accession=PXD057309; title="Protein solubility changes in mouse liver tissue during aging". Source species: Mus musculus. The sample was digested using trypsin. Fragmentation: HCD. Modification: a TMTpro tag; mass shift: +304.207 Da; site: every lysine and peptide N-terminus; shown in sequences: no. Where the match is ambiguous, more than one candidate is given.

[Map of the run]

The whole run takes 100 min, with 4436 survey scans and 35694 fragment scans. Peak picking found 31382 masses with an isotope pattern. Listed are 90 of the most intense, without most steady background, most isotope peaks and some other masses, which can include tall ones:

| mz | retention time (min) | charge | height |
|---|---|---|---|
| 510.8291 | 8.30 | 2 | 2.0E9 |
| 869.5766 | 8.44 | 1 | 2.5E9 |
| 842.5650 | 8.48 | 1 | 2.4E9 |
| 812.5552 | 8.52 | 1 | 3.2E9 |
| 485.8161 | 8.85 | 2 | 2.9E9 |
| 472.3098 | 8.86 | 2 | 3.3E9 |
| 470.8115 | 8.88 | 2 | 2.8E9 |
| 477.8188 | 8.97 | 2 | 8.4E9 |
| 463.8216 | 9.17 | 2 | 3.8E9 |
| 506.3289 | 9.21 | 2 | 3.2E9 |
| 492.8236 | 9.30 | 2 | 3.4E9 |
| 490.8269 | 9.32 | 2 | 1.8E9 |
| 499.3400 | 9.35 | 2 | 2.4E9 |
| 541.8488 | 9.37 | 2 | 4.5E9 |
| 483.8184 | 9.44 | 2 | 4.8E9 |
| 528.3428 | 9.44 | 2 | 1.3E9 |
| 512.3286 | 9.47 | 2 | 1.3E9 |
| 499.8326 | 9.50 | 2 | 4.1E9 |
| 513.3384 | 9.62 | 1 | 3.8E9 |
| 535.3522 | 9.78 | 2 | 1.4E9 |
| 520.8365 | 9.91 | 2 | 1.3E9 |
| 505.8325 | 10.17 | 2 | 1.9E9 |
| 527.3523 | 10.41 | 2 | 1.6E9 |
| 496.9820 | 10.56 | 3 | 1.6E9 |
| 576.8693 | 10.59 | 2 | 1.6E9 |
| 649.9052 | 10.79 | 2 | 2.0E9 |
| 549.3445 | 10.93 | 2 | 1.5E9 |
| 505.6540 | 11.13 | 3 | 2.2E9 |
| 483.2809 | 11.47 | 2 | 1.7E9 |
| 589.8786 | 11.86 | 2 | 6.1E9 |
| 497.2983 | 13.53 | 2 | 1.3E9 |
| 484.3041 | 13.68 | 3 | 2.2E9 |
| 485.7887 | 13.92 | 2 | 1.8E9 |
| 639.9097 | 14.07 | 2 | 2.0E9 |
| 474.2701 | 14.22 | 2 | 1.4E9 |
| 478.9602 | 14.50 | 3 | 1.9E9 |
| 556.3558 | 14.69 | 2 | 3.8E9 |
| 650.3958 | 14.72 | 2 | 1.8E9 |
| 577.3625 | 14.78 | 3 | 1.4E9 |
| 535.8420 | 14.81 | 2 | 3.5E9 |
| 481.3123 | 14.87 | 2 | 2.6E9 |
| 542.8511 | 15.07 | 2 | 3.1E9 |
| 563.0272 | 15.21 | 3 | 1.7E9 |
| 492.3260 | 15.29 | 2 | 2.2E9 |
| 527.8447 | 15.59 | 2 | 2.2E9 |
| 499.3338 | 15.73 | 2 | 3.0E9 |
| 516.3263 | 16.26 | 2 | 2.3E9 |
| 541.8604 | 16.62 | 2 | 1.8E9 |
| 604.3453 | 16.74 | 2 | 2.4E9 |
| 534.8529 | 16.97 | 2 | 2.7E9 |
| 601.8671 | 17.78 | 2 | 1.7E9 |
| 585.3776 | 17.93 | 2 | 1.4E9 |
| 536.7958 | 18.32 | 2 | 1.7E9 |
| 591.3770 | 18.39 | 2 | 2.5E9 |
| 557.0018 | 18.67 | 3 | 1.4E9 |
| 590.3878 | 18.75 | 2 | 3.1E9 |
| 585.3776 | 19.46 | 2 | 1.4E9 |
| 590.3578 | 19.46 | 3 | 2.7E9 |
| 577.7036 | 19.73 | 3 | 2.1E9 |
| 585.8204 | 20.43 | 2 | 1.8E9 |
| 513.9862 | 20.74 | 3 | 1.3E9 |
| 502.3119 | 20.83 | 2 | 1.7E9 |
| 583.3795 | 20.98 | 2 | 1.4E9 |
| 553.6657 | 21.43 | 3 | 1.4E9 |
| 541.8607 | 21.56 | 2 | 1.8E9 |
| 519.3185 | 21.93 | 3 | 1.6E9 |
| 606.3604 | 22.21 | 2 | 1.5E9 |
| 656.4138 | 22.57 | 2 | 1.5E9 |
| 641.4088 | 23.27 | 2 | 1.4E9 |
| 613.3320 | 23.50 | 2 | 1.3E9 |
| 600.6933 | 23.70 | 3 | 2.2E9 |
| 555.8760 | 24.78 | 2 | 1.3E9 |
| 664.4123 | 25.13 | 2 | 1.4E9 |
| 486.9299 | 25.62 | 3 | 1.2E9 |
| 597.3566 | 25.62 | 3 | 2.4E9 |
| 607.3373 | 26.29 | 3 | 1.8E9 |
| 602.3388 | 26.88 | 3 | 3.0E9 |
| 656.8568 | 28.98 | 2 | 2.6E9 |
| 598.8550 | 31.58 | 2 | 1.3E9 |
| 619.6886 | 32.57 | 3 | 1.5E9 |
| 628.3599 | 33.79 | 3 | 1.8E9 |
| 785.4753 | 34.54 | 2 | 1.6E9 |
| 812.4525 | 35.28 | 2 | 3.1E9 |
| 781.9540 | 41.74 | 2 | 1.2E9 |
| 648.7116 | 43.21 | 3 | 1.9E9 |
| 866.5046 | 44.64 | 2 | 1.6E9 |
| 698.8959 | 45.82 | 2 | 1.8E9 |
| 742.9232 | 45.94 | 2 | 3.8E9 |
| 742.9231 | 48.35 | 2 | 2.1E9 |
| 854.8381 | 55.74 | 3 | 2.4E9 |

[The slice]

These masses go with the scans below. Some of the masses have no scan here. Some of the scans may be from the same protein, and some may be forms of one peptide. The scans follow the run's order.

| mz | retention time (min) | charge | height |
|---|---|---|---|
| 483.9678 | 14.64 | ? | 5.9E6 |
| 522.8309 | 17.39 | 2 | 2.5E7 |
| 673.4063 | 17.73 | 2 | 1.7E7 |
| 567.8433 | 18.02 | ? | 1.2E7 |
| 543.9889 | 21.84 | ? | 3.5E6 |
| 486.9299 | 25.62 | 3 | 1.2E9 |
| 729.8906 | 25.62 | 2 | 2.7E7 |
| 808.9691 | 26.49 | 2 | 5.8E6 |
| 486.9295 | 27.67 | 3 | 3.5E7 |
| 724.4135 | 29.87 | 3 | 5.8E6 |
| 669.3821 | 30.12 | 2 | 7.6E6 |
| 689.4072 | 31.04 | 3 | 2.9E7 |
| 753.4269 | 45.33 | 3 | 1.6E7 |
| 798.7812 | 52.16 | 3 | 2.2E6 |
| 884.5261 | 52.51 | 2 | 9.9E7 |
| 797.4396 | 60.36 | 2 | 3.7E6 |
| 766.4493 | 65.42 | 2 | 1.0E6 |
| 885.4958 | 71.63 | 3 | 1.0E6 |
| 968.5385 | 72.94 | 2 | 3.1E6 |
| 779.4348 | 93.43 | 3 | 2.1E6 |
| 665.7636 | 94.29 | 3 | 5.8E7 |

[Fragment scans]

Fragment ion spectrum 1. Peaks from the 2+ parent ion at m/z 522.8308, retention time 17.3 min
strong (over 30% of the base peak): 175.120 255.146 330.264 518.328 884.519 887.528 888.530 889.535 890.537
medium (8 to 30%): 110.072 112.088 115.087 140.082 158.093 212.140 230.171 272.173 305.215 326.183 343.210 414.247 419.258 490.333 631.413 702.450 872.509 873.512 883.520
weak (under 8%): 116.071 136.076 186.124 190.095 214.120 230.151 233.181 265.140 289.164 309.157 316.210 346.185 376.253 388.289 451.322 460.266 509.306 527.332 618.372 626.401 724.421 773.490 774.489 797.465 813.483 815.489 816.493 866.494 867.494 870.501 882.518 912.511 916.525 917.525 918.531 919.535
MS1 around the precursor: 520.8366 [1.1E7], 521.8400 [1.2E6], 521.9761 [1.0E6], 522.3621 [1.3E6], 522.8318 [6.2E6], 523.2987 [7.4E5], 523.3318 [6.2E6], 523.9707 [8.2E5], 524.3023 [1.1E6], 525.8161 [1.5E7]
Peak identities: 175.120 y1 | 272.173 y2 | 343.210 y3 | 414.247 y4 | 527.332 y5 | 626.401 y6 | 419.258 b1 | 518.328 b2 | 631.413 b3 | 702.450 b4 | 773.490 b5 | 158.093 y1-NH3 | 255.146 y2-NH3 | 326.183 y3-NH3 | 490.333 a2 | 112.088 R-NH3 immonium | 305.215 whole tag
Peptide matches:
1) NVLAAPR (confidence 0.99)

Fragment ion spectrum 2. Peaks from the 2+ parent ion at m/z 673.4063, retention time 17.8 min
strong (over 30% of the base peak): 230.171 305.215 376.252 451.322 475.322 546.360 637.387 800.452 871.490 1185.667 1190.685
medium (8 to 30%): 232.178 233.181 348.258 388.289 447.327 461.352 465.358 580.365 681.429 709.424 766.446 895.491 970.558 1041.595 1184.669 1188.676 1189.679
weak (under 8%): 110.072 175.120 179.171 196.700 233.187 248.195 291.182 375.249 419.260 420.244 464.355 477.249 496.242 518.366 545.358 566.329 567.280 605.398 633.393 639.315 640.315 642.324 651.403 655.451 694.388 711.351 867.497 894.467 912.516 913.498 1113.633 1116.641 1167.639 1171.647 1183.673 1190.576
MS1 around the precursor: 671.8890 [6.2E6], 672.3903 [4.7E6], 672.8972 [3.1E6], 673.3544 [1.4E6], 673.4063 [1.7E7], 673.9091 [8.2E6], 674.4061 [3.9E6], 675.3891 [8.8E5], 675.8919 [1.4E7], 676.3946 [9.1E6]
Peak identities: 451.322 y1 | 580.365 y2 | 637.387 y3 | 800.452 y4 | 871.490 y5 | 970.558 y6 | 376.252 b1 | 475.322 b2 | 546.360 b3 | 709.424 b4 | 766.446 b5 | 895.491 b6 | 348.258 a1 | 447.327 a2 | 518.366 a3 | 681.429 a4 | 867.497 a6 | 305.215 whole tag
Peptide matches:
1) AVAYGEK (confidence 0.99)

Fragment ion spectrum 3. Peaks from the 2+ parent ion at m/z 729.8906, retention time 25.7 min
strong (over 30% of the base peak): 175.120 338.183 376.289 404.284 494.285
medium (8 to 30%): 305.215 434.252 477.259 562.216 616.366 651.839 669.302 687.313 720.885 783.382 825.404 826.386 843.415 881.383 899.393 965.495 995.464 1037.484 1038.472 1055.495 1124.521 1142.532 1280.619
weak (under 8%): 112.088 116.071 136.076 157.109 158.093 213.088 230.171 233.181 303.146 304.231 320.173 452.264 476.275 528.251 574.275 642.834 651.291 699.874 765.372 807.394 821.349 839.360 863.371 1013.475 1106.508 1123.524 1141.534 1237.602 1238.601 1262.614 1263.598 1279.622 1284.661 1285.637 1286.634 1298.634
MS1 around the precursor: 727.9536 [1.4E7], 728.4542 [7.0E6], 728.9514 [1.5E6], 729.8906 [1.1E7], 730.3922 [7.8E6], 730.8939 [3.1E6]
Peak identities: 175.120 y1 | 494.285 y3 | 843.415 y6 | 1055.495 y8 | 528.251 y8^2+ | 404.284 b1 | 616.366 b3 | 965.495 b6 | 1284.661 b8 | 642.834 b8^2+ | 157.109 y1-H2O | 158.093 y1-NH3 | 476.275 y3-H2O | 477.259 y3-NH3 | 825.404 y6-H2O | 826.386 y6-NH3 | 1037.484 y8-H2O | 1038.472 y8-NH3 | 376.289 a1 | 720.885 parent-H2O^2+ | 213.088 int. PD | 320.173 int. YR | 562.216 int. PDFSD | 112.088 R-NH3 immonium | 136.076 Y immonium | 305.215 whole tag
Peptide matches:
1) VPDFSDYRR (confidence 0.90)

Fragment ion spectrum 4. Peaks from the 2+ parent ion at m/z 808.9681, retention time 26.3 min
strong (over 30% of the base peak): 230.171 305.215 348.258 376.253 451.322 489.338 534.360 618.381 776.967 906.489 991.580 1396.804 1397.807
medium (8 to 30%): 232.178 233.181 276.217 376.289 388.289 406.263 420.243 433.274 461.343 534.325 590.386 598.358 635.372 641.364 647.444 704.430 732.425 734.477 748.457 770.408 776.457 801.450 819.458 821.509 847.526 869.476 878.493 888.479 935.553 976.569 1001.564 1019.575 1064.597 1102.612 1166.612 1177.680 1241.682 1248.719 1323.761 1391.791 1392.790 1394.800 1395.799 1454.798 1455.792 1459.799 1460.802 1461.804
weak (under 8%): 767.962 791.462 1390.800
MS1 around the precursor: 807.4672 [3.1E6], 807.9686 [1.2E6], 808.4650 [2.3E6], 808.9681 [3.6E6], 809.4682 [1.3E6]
Peak identities: 451.322 y1 | 598.358 y2 | 1241.682 y8 | 376.253 b1 | 489.338 b2 | 618.381 b3 | 732.425 b4 | 819.458 b5 | 906.489 b6 | 1019.575 b7 | 1166.612 b8 | 534.360 y2-CH4SO | 647.444 y3-CH4SO | 734.477 y4-CH4SO | 821.509 y5-CH4SO | 935.553 y6-CH4SO | 1064.597 y7-CH4SO | 1177.680 y8-CH4SO | 801.450 b5-H2O | 888.479 b6-H2O | 1001.564 b7-H2O | 1102.612 b8-CH4SO | 348.258 a1 | 461.343 a2 | 590.386 a3 | 704.430 a4 | 791.462 a5 | 878.493 a6 | 991.580 a7 | 776.967 parent-CH4SO^2+ | 305.215 whole tag
Peptide matches:
1) ALENSSIM[+15.9949]K (confidence 0.99)

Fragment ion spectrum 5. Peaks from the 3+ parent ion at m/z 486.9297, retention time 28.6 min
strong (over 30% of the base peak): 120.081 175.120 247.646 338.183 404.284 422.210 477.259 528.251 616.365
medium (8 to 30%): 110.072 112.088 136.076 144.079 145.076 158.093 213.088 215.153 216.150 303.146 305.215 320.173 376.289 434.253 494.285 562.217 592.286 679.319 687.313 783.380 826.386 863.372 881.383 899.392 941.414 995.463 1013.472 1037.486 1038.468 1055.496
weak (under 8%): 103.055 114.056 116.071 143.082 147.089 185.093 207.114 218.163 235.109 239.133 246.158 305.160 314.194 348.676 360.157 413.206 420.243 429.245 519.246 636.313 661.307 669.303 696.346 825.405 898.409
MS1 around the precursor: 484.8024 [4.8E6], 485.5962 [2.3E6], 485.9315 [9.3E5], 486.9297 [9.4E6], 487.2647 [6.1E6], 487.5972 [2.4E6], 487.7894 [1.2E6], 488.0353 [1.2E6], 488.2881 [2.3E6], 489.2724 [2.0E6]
Same neutral mass as scan 3, at another charge, but 3 min later. Shared peaks include that scan's b1, b3, y1, y3, y8 and y8^2+.
Peak identities: 175.120 y1 | 494.285 y3 | 247.646 y3^2+ | 305.160 y4^2+ | 696.346 y5 | 348.676 y5^2+ | 422.210 y6^2+ | 1055.496 y8 | 528.251 y8^2+ | 404.284 b1 | 616.365 b3 | 158.093 y1-NH3 | 314.194 y2-NH3 | 477.259 y3-NH3 | 239.133 y3-NH3^2+ | 592.286 y4-NH3 | 679.319 y5-NH3 | 825.405 y6-H2O | 826.386 y6-NH3 | 413.206 y6-H2O^2+ | 941.414 y7-NH3 | 1037.486 y8-H2O | 1038.468 y8-NH3 | 519.246 y8-H2O^2+ | 376.289 a1 | 185.093 int. PD-CO | 207.114 int. FS-CO | 213.088 int. PD | 235.109 int. FS | 320.173 int. YR | 360.157 int. PDF | 562.217 int. PDFSD | 112.088 R-NH3 immonium | 120.081 F immonium | 136.076 Y immonium | 305.215 whole tag
Peptide matches:
1) VPDFSDYRR (confidence 0.99)

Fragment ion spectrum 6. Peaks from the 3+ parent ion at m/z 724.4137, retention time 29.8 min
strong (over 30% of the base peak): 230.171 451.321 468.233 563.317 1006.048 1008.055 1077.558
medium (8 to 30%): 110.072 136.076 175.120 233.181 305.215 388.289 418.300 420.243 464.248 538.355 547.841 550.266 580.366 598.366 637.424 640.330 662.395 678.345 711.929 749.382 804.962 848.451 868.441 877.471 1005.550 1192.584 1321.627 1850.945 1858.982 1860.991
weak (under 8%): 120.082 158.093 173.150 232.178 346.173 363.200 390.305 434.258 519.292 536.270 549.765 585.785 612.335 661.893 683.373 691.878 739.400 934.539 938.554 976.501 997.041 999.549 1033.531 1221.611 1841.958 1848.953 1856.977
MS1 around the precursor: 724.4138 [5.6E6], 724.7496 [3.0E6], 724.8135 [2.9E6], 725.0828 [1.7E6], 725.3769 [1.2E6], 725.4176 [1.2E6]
Peak identities: 175.120 y1 | 363.200 y3 | 464.248 y4 | 563.317 y5 | 678.345 y6 | 749.382 y7 | 848.451 y8 | 976.501 y9 | 1077.558 y10 | 1192.584 y11 | 1321.627 y12 | 877.471 y13^2+ | 418.300 b1 | 547.841 b4^2+ | 598.366 b5^2+ | 662.395 b6^2+ | 711.929 b7^2+ | 804.962 b9^2+ | 158.093 y1-NH3 | 346.173 y3-NH3 | 390.305 a1 | 305.215 whole tag
Peptide matches:
1) LKEDTQVADVTTSR (confidence 0.99)

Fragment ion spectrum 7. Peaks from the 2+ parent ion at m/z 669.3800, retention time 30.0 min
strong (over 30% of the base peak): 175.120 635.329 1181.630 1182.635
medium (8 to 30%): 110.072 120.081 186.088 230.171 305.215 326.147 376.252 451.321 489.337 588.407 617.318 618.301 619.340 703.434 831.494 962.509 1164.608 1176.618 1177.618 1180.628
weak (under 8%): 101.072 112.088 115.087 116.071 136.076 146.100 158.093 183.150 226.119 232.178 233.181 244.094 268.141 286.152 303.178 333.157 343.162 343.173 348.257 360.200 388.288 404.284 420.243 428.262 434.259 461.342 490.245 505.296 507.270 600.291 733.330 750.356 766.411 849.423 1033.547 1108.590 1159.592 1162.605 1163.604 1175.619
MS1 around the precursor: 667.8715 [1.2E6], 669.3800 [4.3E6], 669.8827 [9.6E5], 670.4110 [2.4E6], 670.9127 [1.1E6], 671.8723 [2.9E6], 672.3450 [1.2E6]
Peak identities: 175.120 y1 | 303.178 y2 | 360.200 y3 | 507.270 y4 | 635.329 y5 | 750.356 y6 | 849.423 y7 | 962.509 y8 | 376.252 b1 | 489.337 b2 | 588.407 b3 | 703.434 b4 | 831.494 b5 | 158.093 y1-NH3 | 286.152 y2-NH3 | 343.173 y3-NH3 | 490.245 y4-NH3 | 618.301 y5-NH3 | 733.330 y6-NH3 | 348.257 a1 | 461.342 a2 | 186.088 int. GQ | 244.094 int. DQ | 333.157 int. QFG | 343.162 int. VDQ | 101.072 Q immonium | 112.088 R-NH3 immonium | 120.081 F immonium | 305.215 whole tag
Peptide matches:
1) AIVDQFGQR (confidence 0.99)

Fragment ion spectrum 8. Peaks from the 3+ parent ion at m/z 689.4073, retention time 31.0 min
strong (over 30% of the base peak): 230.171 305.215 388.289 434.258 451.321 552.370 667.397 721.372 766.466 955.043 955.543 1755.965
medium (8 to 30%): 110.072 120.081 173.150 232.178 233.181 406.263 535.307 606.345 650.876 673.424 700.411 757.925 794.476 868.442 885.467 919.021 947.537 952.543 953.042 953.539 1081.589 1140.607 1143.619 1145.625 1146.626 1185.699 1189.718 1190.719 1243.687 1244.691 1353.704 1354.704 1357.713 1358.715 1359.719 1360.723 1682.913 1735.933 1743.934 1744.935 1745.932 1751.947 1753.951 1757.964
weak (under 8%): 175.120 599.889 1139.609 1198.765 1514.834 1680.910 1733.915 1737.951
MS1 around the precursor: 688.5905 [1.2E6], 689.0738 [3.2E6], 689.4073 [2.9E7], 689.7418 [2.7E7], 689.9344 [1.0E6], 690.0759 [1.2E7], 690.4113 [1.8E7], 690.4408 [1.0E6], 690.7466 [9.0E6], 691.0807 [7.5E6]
Peak identities: 451.321 y1 | 552.370 y2 | 667.397 y3 | 766.466 y4 | 1198.765 y5 | 599.889 y5^2+ | 673.424 y6^2+ | 434.258 b1 | 535.307 b2 | 606.345 b3 | 721.372 b4 | 868.442 b5 | 650.876 b6^2+ | 700.411 b7^2+ | 1514.834 b8 | 757.925 b8^2+ | 406.263 a1 | 794.476 int. DFKV | 120.081 F immonium | 305.215 whole tag
Peptide matches:
1) ETADFKVDTK (confidence 0.99)

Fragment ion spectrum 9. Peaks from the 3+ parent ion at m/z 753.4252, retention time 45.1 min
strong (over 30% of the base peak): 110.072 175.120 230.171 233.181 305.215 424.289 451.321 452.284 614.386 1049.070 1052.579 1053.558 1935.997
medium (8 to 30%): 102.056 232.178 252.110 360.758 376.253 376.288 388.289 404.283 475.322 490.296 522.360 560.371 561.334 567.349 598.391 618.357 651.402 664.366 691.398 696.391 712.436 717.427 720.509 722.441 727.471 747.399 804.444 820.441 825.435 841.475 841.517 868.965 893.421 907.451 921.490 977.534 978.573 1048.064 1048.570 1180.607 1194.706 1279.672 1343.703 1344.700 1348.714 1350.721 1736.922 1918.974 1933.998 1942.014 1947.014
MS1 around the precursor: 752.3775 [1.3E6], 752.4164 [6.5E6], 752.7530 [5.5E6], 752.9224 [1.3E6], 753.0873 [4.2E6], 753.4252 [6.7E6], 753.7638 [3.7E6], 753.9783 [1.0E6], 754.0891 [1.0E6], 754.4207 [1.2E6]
Peak identities: 451.321 y1 | 522.360 y2 | 651.402 y3 | 722.441 y4 | 717.427 y12^2+ | 404.283 b1 | 567.349 b2 | 696.391 b3 | 825.435 b4 | 804.444 b13^2+ | 1736.922 b14 | 868.965 b14^2+ | 376.288 a1 | 102.056 E immonium | 305.215 whole tag
Peptide matches:
1) VYEELRATGAAAAEAK (confidence 0.85)
Probably mixed in: ANAGEESVMNLDKLR (3+), giving 175.120 y1 | 490.296 b2 | 561.334 b3 | 618.357 b4 | 720.509 y3 | 747.399 b5

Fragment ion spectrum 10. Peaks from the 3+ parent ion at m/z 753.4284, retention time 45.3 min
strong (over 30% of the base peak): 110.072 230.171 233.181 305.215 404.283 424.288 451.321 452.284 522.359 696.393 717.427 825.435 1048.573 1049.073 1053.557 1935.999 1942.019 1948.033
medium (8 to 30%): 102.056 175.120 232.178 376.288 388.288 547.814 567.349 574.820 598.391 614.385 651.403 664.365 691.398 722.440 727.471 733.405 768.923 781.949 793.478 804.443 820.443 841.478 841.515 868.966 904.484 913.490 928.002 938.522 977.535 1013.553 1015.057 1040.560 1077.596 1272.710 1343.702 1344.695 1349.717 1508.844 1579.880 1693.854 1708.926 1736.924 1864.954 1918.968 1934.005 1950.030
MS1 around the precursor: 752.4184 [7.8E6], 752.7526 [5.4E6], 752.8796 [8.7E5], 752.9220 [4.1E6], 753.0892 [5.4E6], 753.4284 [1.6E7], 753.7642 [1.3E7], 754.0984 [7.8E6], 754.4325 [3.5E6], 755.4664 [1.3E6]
The same precursor as scan 9 and at about the same time. Recurring here: scan 9's b13^2+, b14, b14^2+, y1, y2, y3, y4 and y12^2+.
Peak identities: 451.321 y1 | 522.359 y2 | 651.403 y3 | 722.440 y4 | 793.478 y5 | 717.427 y12^2+ | 781.949 y13^2+ | 928.002 y15^2+ | 404.283 b1 | 567.349 b2 | 696.393 b3 | 825.435 b4 | 938.522 b5 | 547.814 b6^2+ | 733.405 b11^2+ | 768.923 b12^2+ | 804.443 b13^2+ | 1736.924 b14 | 868.966 b14^2+ | 904.484 b15^2+ | 1077.596 b6-NH3 | 574.820 b7-NH3^2+ | 376.288 a1 | 1708.926 a14 | 102.056 E immonium | 305.215 whole tag
Peptide matches:
1) VYEELRATGAAAAEAK (confidence 0.99)

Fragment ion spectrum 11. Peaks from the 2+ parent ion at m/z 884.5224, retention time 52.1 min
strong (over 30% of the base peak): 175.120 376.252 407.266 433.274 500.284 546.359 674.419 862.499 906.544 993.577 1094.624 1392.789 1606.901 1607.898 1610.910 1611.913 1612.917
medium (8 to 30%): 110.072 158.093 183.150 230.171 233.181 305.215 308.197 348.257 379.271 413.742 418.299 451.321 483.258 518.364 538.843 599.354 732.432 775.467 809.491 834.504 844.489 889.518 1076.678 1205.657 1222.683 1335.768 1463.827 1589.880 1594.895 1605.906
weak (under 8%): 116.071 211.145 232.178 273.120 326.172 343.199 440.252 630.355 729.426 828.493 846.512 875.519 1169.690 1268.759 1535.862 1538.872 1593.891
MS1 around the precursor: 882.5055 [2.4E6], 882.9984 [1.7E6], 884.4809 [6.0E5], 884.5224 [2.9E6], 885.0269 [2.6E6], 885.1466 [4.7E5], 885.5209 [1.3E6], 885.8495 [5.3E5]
Peak identities: 175.120 y1 | 500.284 y4 | 599.354 y5 | 809.491 y7 | 906.544 y8 | 993.577 y9 | 1094.624 y10 | 1222.683 y11 | 1335.768 y12 | 1392.789 y13 | 376.252 b1 | 433.274 b2 | 546.359 b3 | 674.419 b4 | 775.467 b5 | 862.499 b6 | 1169.690 b9 | 1268.759 b10 | 158.093 y1-NH3 | 273.120 y2-NH3 | 483.258 y4-NH3 | 889.518 y8-NH3 | 1205.657 y11-NH3 | 844.489 b6-H2O | 348.257 a1 | 518.364 a3 | 834.504 a6 | 875.519 parent-H2O^2+ | 183.150 int. PI-CO | 211.145 int. PI | 308.197 int. PPI | 326.172 int. PLD | 343.199 int. IQT | 407.266 int. PPIV | 305.215 whole tag
Peptide matches:
1) AGIQTSPPIVPLDR (confidence 0.99)

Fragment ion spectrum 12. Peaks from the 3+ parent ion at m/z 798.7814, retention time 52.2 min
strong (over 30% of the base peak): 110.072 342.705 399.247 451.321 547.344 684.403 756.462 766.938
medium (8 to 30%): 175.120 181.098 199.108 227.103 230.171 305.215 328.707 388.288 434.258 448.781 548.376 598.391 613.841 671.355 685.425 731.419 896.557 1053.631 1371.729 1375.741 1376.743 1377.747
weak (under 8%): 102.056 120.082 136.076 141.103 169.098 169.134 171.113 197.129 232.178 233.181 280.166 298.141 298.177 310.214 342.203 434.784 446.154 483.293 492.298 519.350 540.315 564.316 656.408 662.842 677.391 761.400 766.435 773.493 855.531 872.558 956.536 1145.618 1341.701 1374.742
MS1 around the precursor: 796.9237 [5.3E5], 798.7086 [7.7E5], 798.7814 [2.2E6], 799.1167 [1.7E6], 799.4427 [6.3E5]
Peak identities: 451.321 y1 | 598.391 y2 | 685.425 y3 | 756.462 y4 | 855.531 y5 | 1053.631 y7 | 434.258 b1 | 547.344 b2 | 684.403 b3 | 342.705 b3^2+ | 399.247 b4^2+ | 896.557 b5 | 448.781 b5^2+ | 492.298 b6^2+ | 613.841 b8^2+ | 1341.701 b9 | 671.355 b9^2+ | 483.293 b6-H2O^2+ | 540.315 b7-H2O^2+ | 662.842 b9-NH3^2+ | 761.400 b11-H2O^2+ | 519.350 a2 | 656.408 a3 | 171.113 int. VA | 181.098 int. PT-H2O | 199.108 int. PT | 280.166 int. PTV-H2O | 298.177 int. PTV | 446.154 int. SNED | 102.056 E immonium | 110.072 H immonium | 120.082 F immonium | 305.215 whole tag
Peptide matches:
1) EIHLVSNEDPTVASFK (confidence 0.99)

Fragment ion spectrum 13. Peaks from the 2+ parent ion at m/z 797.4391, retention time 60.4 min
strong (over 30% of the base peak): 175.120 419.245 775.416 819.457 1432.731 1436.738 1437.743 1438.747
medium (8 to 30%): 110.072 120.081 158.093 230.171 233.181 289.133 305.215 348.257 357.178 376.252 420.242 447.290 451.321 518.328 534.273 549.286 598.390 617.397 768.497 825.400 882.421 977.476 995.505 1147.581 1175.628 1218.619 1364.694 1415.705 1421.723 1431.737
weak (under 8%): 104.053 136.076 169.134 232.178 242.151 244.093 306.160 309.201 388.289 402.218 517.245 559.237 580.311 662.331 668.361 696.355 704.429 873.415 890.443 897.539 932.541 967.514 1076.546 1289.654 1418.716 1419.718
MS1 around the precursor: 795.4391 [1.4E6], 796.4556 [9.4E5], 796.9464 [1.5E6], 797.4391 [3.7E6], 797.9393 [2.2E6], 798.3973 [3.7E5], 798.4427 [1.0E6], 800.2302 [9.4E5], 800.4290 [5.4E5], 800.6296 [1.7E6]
Peak identities: 175.120 y1 | 306.160 y2 | 419.245 y3 | 534.273 y4 | 662.331 y5 | 775.416 y6 | 890.443 y7 | 977.476 y8 | 1076.546 y9 | 1147.581 y10 | 1218.619 y11 | 376.252 b1 | 447.290 b2 | 518.328 b3 | 617.397 b4 | 704.429 b5 | 819.457 b6 | 932.541 b7 | 1175.628 b9 | 158.093 y1-NH3 | 289.133 y2-NH3 | 402.218 y3-NH3 | 517.245 y4-NH3 | 873.415 y7-NH3 | 348.257 a1 | 242.151 int. IQ | 244.093 int. QD | 357.178 int. DIQ | 104.053 M immonium | 305.215 whole tag
Peptide matches:
1) AAAVSDIQDLMR (confidence 0.99)

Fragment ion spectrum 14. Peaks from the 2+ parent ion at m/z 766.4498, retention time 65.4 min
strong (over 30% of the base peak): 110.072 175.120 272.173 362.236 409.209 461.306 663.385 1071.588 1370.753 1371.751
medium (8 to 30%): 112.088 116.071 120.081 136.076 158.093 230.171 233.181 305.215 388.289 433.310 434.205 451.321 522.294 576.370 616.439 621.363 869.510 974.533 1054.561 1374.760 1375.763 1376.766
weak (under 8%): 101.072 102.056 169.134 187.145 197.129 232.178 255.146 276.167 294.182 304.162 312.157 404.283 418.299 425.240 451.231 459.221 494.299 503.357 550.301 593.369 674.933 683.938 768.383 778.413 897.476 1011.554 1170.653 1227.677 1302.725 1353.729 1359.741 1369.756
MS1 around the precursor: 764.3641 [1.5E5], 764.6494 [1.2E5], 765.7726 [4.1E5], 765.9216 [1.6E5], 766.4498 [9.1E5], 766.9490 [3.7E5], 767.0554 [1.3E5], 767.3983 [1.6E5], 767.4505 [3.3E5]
Peak identities: 175.120 y1 | 304.162 y2 | 451.231 y3 | 550.301 y4 | 663.385 y5 | 778.413 y6 | 974.533 y8 | 1071.588 y9 | 1170.653 y10 | 362.236 b1 | 461.306 b2 | 869.510 b6 | 158.093 y1-NH3 | 434.205 y3-NH3 | 1054.561 y9-NH3 | 433.310 a2 | 169.134 int. VP-CO | 197.129 int. VP | 294.182 int. VPP | 312.157 int. PVD | 409.209 int. PPVD | 425.240 int. PVDI | 522.294 int. PPVDI | 621.363 int. PPVDIV | 102.056 E immonium | 112.088 R-NH3 immonium | 120.081 F immonium | 305.215 whole tag
Peptide matches:
1) GVPPVDIVFER (confidence 0.99)

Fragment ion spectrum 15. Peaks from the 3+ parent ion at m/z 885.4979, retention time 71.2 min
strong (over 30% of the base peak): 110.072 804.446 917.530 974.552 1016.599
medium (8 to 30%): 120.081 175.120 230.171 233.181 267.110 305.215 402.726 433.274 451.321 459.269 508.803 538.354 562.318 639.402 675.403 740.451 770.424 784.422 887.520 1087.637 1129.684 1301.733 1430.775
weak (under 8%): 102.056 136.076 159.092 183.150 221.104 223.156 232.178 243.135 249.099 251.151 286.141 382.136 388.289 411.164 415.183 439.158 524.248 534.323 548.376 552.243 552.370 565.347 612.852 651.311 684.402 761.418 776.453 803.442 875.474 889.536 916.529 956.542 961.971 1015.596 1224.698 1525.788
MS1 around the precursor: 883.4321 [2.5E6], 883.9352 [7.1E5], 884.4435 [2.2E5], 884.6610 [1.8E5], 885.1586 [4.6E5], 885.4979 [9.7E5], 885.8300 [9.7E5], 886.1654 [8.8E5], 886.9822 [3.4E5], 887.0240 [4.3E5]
Peak identities: 451.321 y1 | 538.354 y2 | 639.402 y3 | 740.451 y4 | 887.520 y5 | 974.552 y6 | 1087.637 y7 | 1224.698 y8 | 612.852 y8^2+ | 1525.788 y11 | 433.274 b1 | 562.318 b2 | 675.403 b3 | 804.446 b4 | 917.530 b5 | 1016.599 b6 | 1129.684 b7 | 1301.733 b9 | 1430.775 b10 | 784.422 b11^2+ | 956.542 y6-H2O | 875.474 b13-H2O^2+ | 534.323 a2 | 776.453 a4 | 889.536 a5 | 223.156 int. HI-CO | 243.135 int. EL | 249.099 int. EH-H2O | 251.151 int. HI | 267.110 int. EH | 286.141 int. IGD | 382.136 int. DEH | 415.183 int. IGDE | 439.158 int. GDEH | 102.056 E immonium | 110.072 H immonium | 120.081 F immonium | 305.215 whole tag
Peptide matches:
1) QELEIVIGDEHISFTTSK (confidence 0.99)

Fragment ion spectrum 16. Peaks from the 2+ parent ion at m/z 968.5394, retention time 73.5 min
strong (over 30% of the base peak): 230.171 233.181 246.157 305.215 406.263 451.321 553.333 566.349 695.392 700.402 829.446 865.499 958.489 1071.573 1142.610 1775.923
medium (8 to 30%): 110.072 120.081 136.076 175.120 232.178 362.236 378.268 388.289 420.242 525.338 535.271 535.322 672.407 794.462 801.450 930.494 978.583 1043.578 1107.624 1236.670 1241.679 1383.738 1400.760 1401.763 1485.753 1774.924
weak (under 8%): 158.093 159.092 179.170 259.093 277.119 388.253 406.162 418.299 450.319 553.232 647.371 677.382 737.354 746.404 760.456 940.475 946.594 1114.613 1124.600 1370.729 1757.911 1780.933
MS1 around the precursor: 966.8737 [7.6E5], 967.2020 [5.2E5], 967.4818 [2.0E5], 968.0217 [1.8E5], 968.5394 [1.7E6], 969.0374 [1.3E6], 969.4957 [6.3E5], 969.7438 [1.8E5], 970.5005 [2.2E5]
Peak identities: 451.321 y1 | 566.349 y2 | 695.392 y3 | 794.462 y4 | 865.499 y5 | 978.583 y6 | 1107.624 y7 | 1236.670 y8 | 1383.738 y9 | 406.263 b1 | 553.333 b2 | 700.402 b3 | 829.446 b4 | 958.489 b5 | 1071.573 b6 | 1142.610 b7 | 1241.679 b8 | 1370.729 b9 | 1485.753 b10 | 677.382 y3-H2O | 535.322 b2-H2O | 940.475 b5-H2O | 1124.600 b7-H2O | 378.268 a1 | 525.338 a2 | 672.407 a3 | 801.450 a4 | 930.494 a5 | 1043.578 a6 | 1114.613 a7 | 259.093 int. EE | 277.119 int. FE | 406.162 int. FEE | 553.232 int. FFEE | 120.081 F immonium | 305.215 whole tag
Peptide matches:
1) TFFEELAVEDK (confidence 0.99)

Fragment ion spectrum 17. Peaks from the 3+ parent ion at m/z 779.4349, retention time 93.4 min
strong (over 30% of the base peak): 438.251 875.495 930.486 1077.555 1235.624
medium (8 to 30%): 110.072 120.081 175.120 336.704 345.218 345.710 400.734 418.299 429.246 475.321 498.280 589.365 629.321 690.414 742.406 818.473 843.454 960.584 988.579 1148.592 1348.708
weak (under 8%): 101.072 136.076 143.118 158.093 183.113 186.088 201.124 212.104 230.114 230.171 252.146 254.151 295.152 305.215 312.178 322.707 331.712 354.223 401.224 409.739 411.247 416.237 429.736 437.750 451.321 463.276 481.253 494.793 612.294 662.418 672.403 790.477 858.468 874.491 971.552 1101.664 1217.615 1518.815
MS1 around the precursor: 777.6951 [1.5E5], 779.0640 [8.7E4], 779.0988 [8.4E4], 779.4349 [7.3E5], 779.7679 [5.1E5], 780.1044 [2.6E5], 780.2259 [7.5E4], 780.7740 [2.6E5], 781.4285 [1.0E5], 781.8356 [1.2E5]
Peak identities: 175.120 y1 | 312.178 y2 | 411.247 y3 | 498.280 y4 | 629.321 y5 | 742.406 y6 | 843.454 y7 | 930.486 y8 | 1077.555 y9 | 1148.592 y10 | 1235.624 y11 | 1348.708 y12 | 1518.815 y14 | 418.299 b1 | 475.321 b2 | 589.365 b3 | 690.414 b4 | 818.473 b5 | 875.495 b6 | 988.579 b7 | 1101.664 b8 | 158.093 y1-NH3 | 295.152 y2-NH3 | 481.253 y4-NH3 | 612.294 y5-NH3 | 1217.615 y11-H2O | 672.403 b4-H2O | 858.468 b6-NH3 | 971.552 b7-NH3 | 662.418 a4 | 790.477 a5 | 960.584 a7 | 183.113 int. IS-H2O | 186.088 int. QG | 201.124 int. IS | 212.104 int. TQ-H2O | 230.114 int. TQ | 101.072 Q immonium | 110.072 H immonium | 120.081 F immonium | 305.215 whole tag
Peptide matches:
1) LGNTQGIISAFSTIMSVHR (confidence 0.99)

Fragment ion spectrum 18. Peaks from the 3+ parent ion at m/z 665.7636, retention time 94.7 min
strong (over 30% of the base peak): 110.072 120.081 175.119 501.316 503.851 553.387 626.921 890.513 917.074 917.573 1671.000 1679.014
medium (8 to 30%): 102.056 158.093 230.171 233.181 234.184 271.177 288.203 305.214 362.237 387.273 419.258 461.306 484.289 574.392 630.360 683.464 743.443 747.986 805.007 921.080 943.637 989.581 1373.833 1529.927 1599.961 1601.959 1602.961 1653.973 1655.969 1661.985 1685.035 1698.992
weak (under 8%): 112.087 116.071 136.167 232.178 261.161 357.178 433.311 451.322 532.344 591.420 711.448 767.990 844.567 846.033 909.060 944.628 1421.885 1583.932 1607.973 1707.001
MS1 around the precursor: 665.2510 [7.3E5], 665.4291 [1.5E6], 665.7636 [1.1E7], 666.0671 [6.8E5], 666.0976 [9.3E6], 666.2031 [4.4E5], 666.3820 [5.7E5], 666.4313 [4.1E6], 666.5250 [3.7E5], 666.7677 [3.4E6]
Peak identities: 175.119 y1 | 288.203 y2 | 387.273 y3 | 501.316 y4 | 630.360 y5 | 743.443 y6 | 890.513 y7 | 989.581 y8 | 1421.885 y9 | 711.448 y9^2+ | 767.990 y10^2+ | 362.237 b1 | 461.306 b2 | 574.392 b3 | 503.851 b4^2+ | 553.387 b5^2+ | 626.921 b6^2+ | 683.464 b7^2+ | 747.986 b8^2+ | 805.007 b9^2+ | 158.093 y1-NH3 | 271.177 y2-NH3 | 484.289 y4-NH3 | 846.033 b10-NH3^2+ | 433.311 a2 | 261.161 int. FL | 357.178 int. LEN | 102.056 E immonium | 112.087 R-NH3 immonium | 120.081 F immonium | 305.214 whole tag
Peptide matches:
1) GVLKVFLENVIR (confidence 0.99)

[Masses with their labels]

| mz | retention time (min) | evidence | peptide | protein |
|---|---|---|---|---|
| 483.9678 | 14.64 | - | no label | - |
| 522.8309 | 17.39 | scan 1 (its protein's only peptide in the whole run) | NVLAAPR | Polr2m (rests on one peptide) |
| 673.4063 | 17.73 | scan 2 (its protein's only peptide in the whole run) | AVAYGEK | Siae (rests on one peptide) |
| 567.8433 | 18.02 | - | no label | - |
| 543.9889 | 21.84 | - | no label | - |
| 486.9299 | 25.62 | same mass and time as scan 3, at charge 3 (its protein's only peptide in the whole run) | VPDFSDYRR | Uqcrfs1 (rests on one peptide) |
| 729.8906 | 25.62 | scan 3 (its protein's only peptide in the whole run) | VPDFSDYRR | Uqcrfs1 (rests on one peptide) |
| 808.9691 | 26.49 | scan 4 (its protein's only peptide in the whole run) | ALENSSIM[+15.9949]K | Prodh (rests on one peptide) |
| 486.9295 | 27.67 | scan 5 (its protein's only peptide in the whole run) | VPDFSDYRR | Uqcrfs1 (rests on one peptide) |
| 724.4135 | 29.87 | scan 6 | LKEDTQVADVTTSR | Fasn |
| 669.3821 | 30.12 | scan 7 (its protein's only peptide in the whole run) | AIVDQFGQR | Chm (rests on one peptide) |
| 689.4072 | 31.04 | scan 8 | ETADFKVDTK | Flnb |
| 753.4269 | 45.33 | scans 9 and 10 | VYEELRATGAAAAEAK | Abcf1 |
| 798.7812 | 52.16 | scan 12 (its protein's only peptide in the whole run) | EIHLVSNEDPTVASFK | Parp9 (rests on one peptide) |
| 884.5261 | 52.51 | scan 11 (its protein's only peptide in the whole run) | AGIQTSPPIVPLDR | Pex16 (rests on one peptide) |
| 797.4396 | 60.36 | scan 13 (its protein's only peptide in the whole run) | AAAVSDIQDLMR | Psmd9 (rests on one peptide) |
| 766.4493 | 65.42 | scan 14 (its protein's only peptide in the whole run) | GVPPVDIVFER | Gtf3c1 (rests on one peptide) |
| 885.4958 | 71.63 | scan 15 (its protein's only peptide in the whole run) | QELEIVIGDEHISFTTSK | Magohb (or a close relative) (rests on one peptide) |
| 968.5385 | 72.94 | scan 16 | TFFEELAVEDK | Abcf1 |
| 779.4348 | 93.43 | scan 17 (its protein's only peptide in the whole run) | LGNTQGIISAFSTIMSVHR | Atp5po (rests on one peptide) |
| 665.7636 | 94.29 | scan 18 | GVLKVFLENVIR | H4c1 |

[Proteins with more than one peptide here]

- Scans 9, 10 and 16: 2 peptides of ATP-binding cassette sub-family F member 1 (Abcf1, Q6P542). These scans cover residues 40-50 and 407-422 of its 837 residues.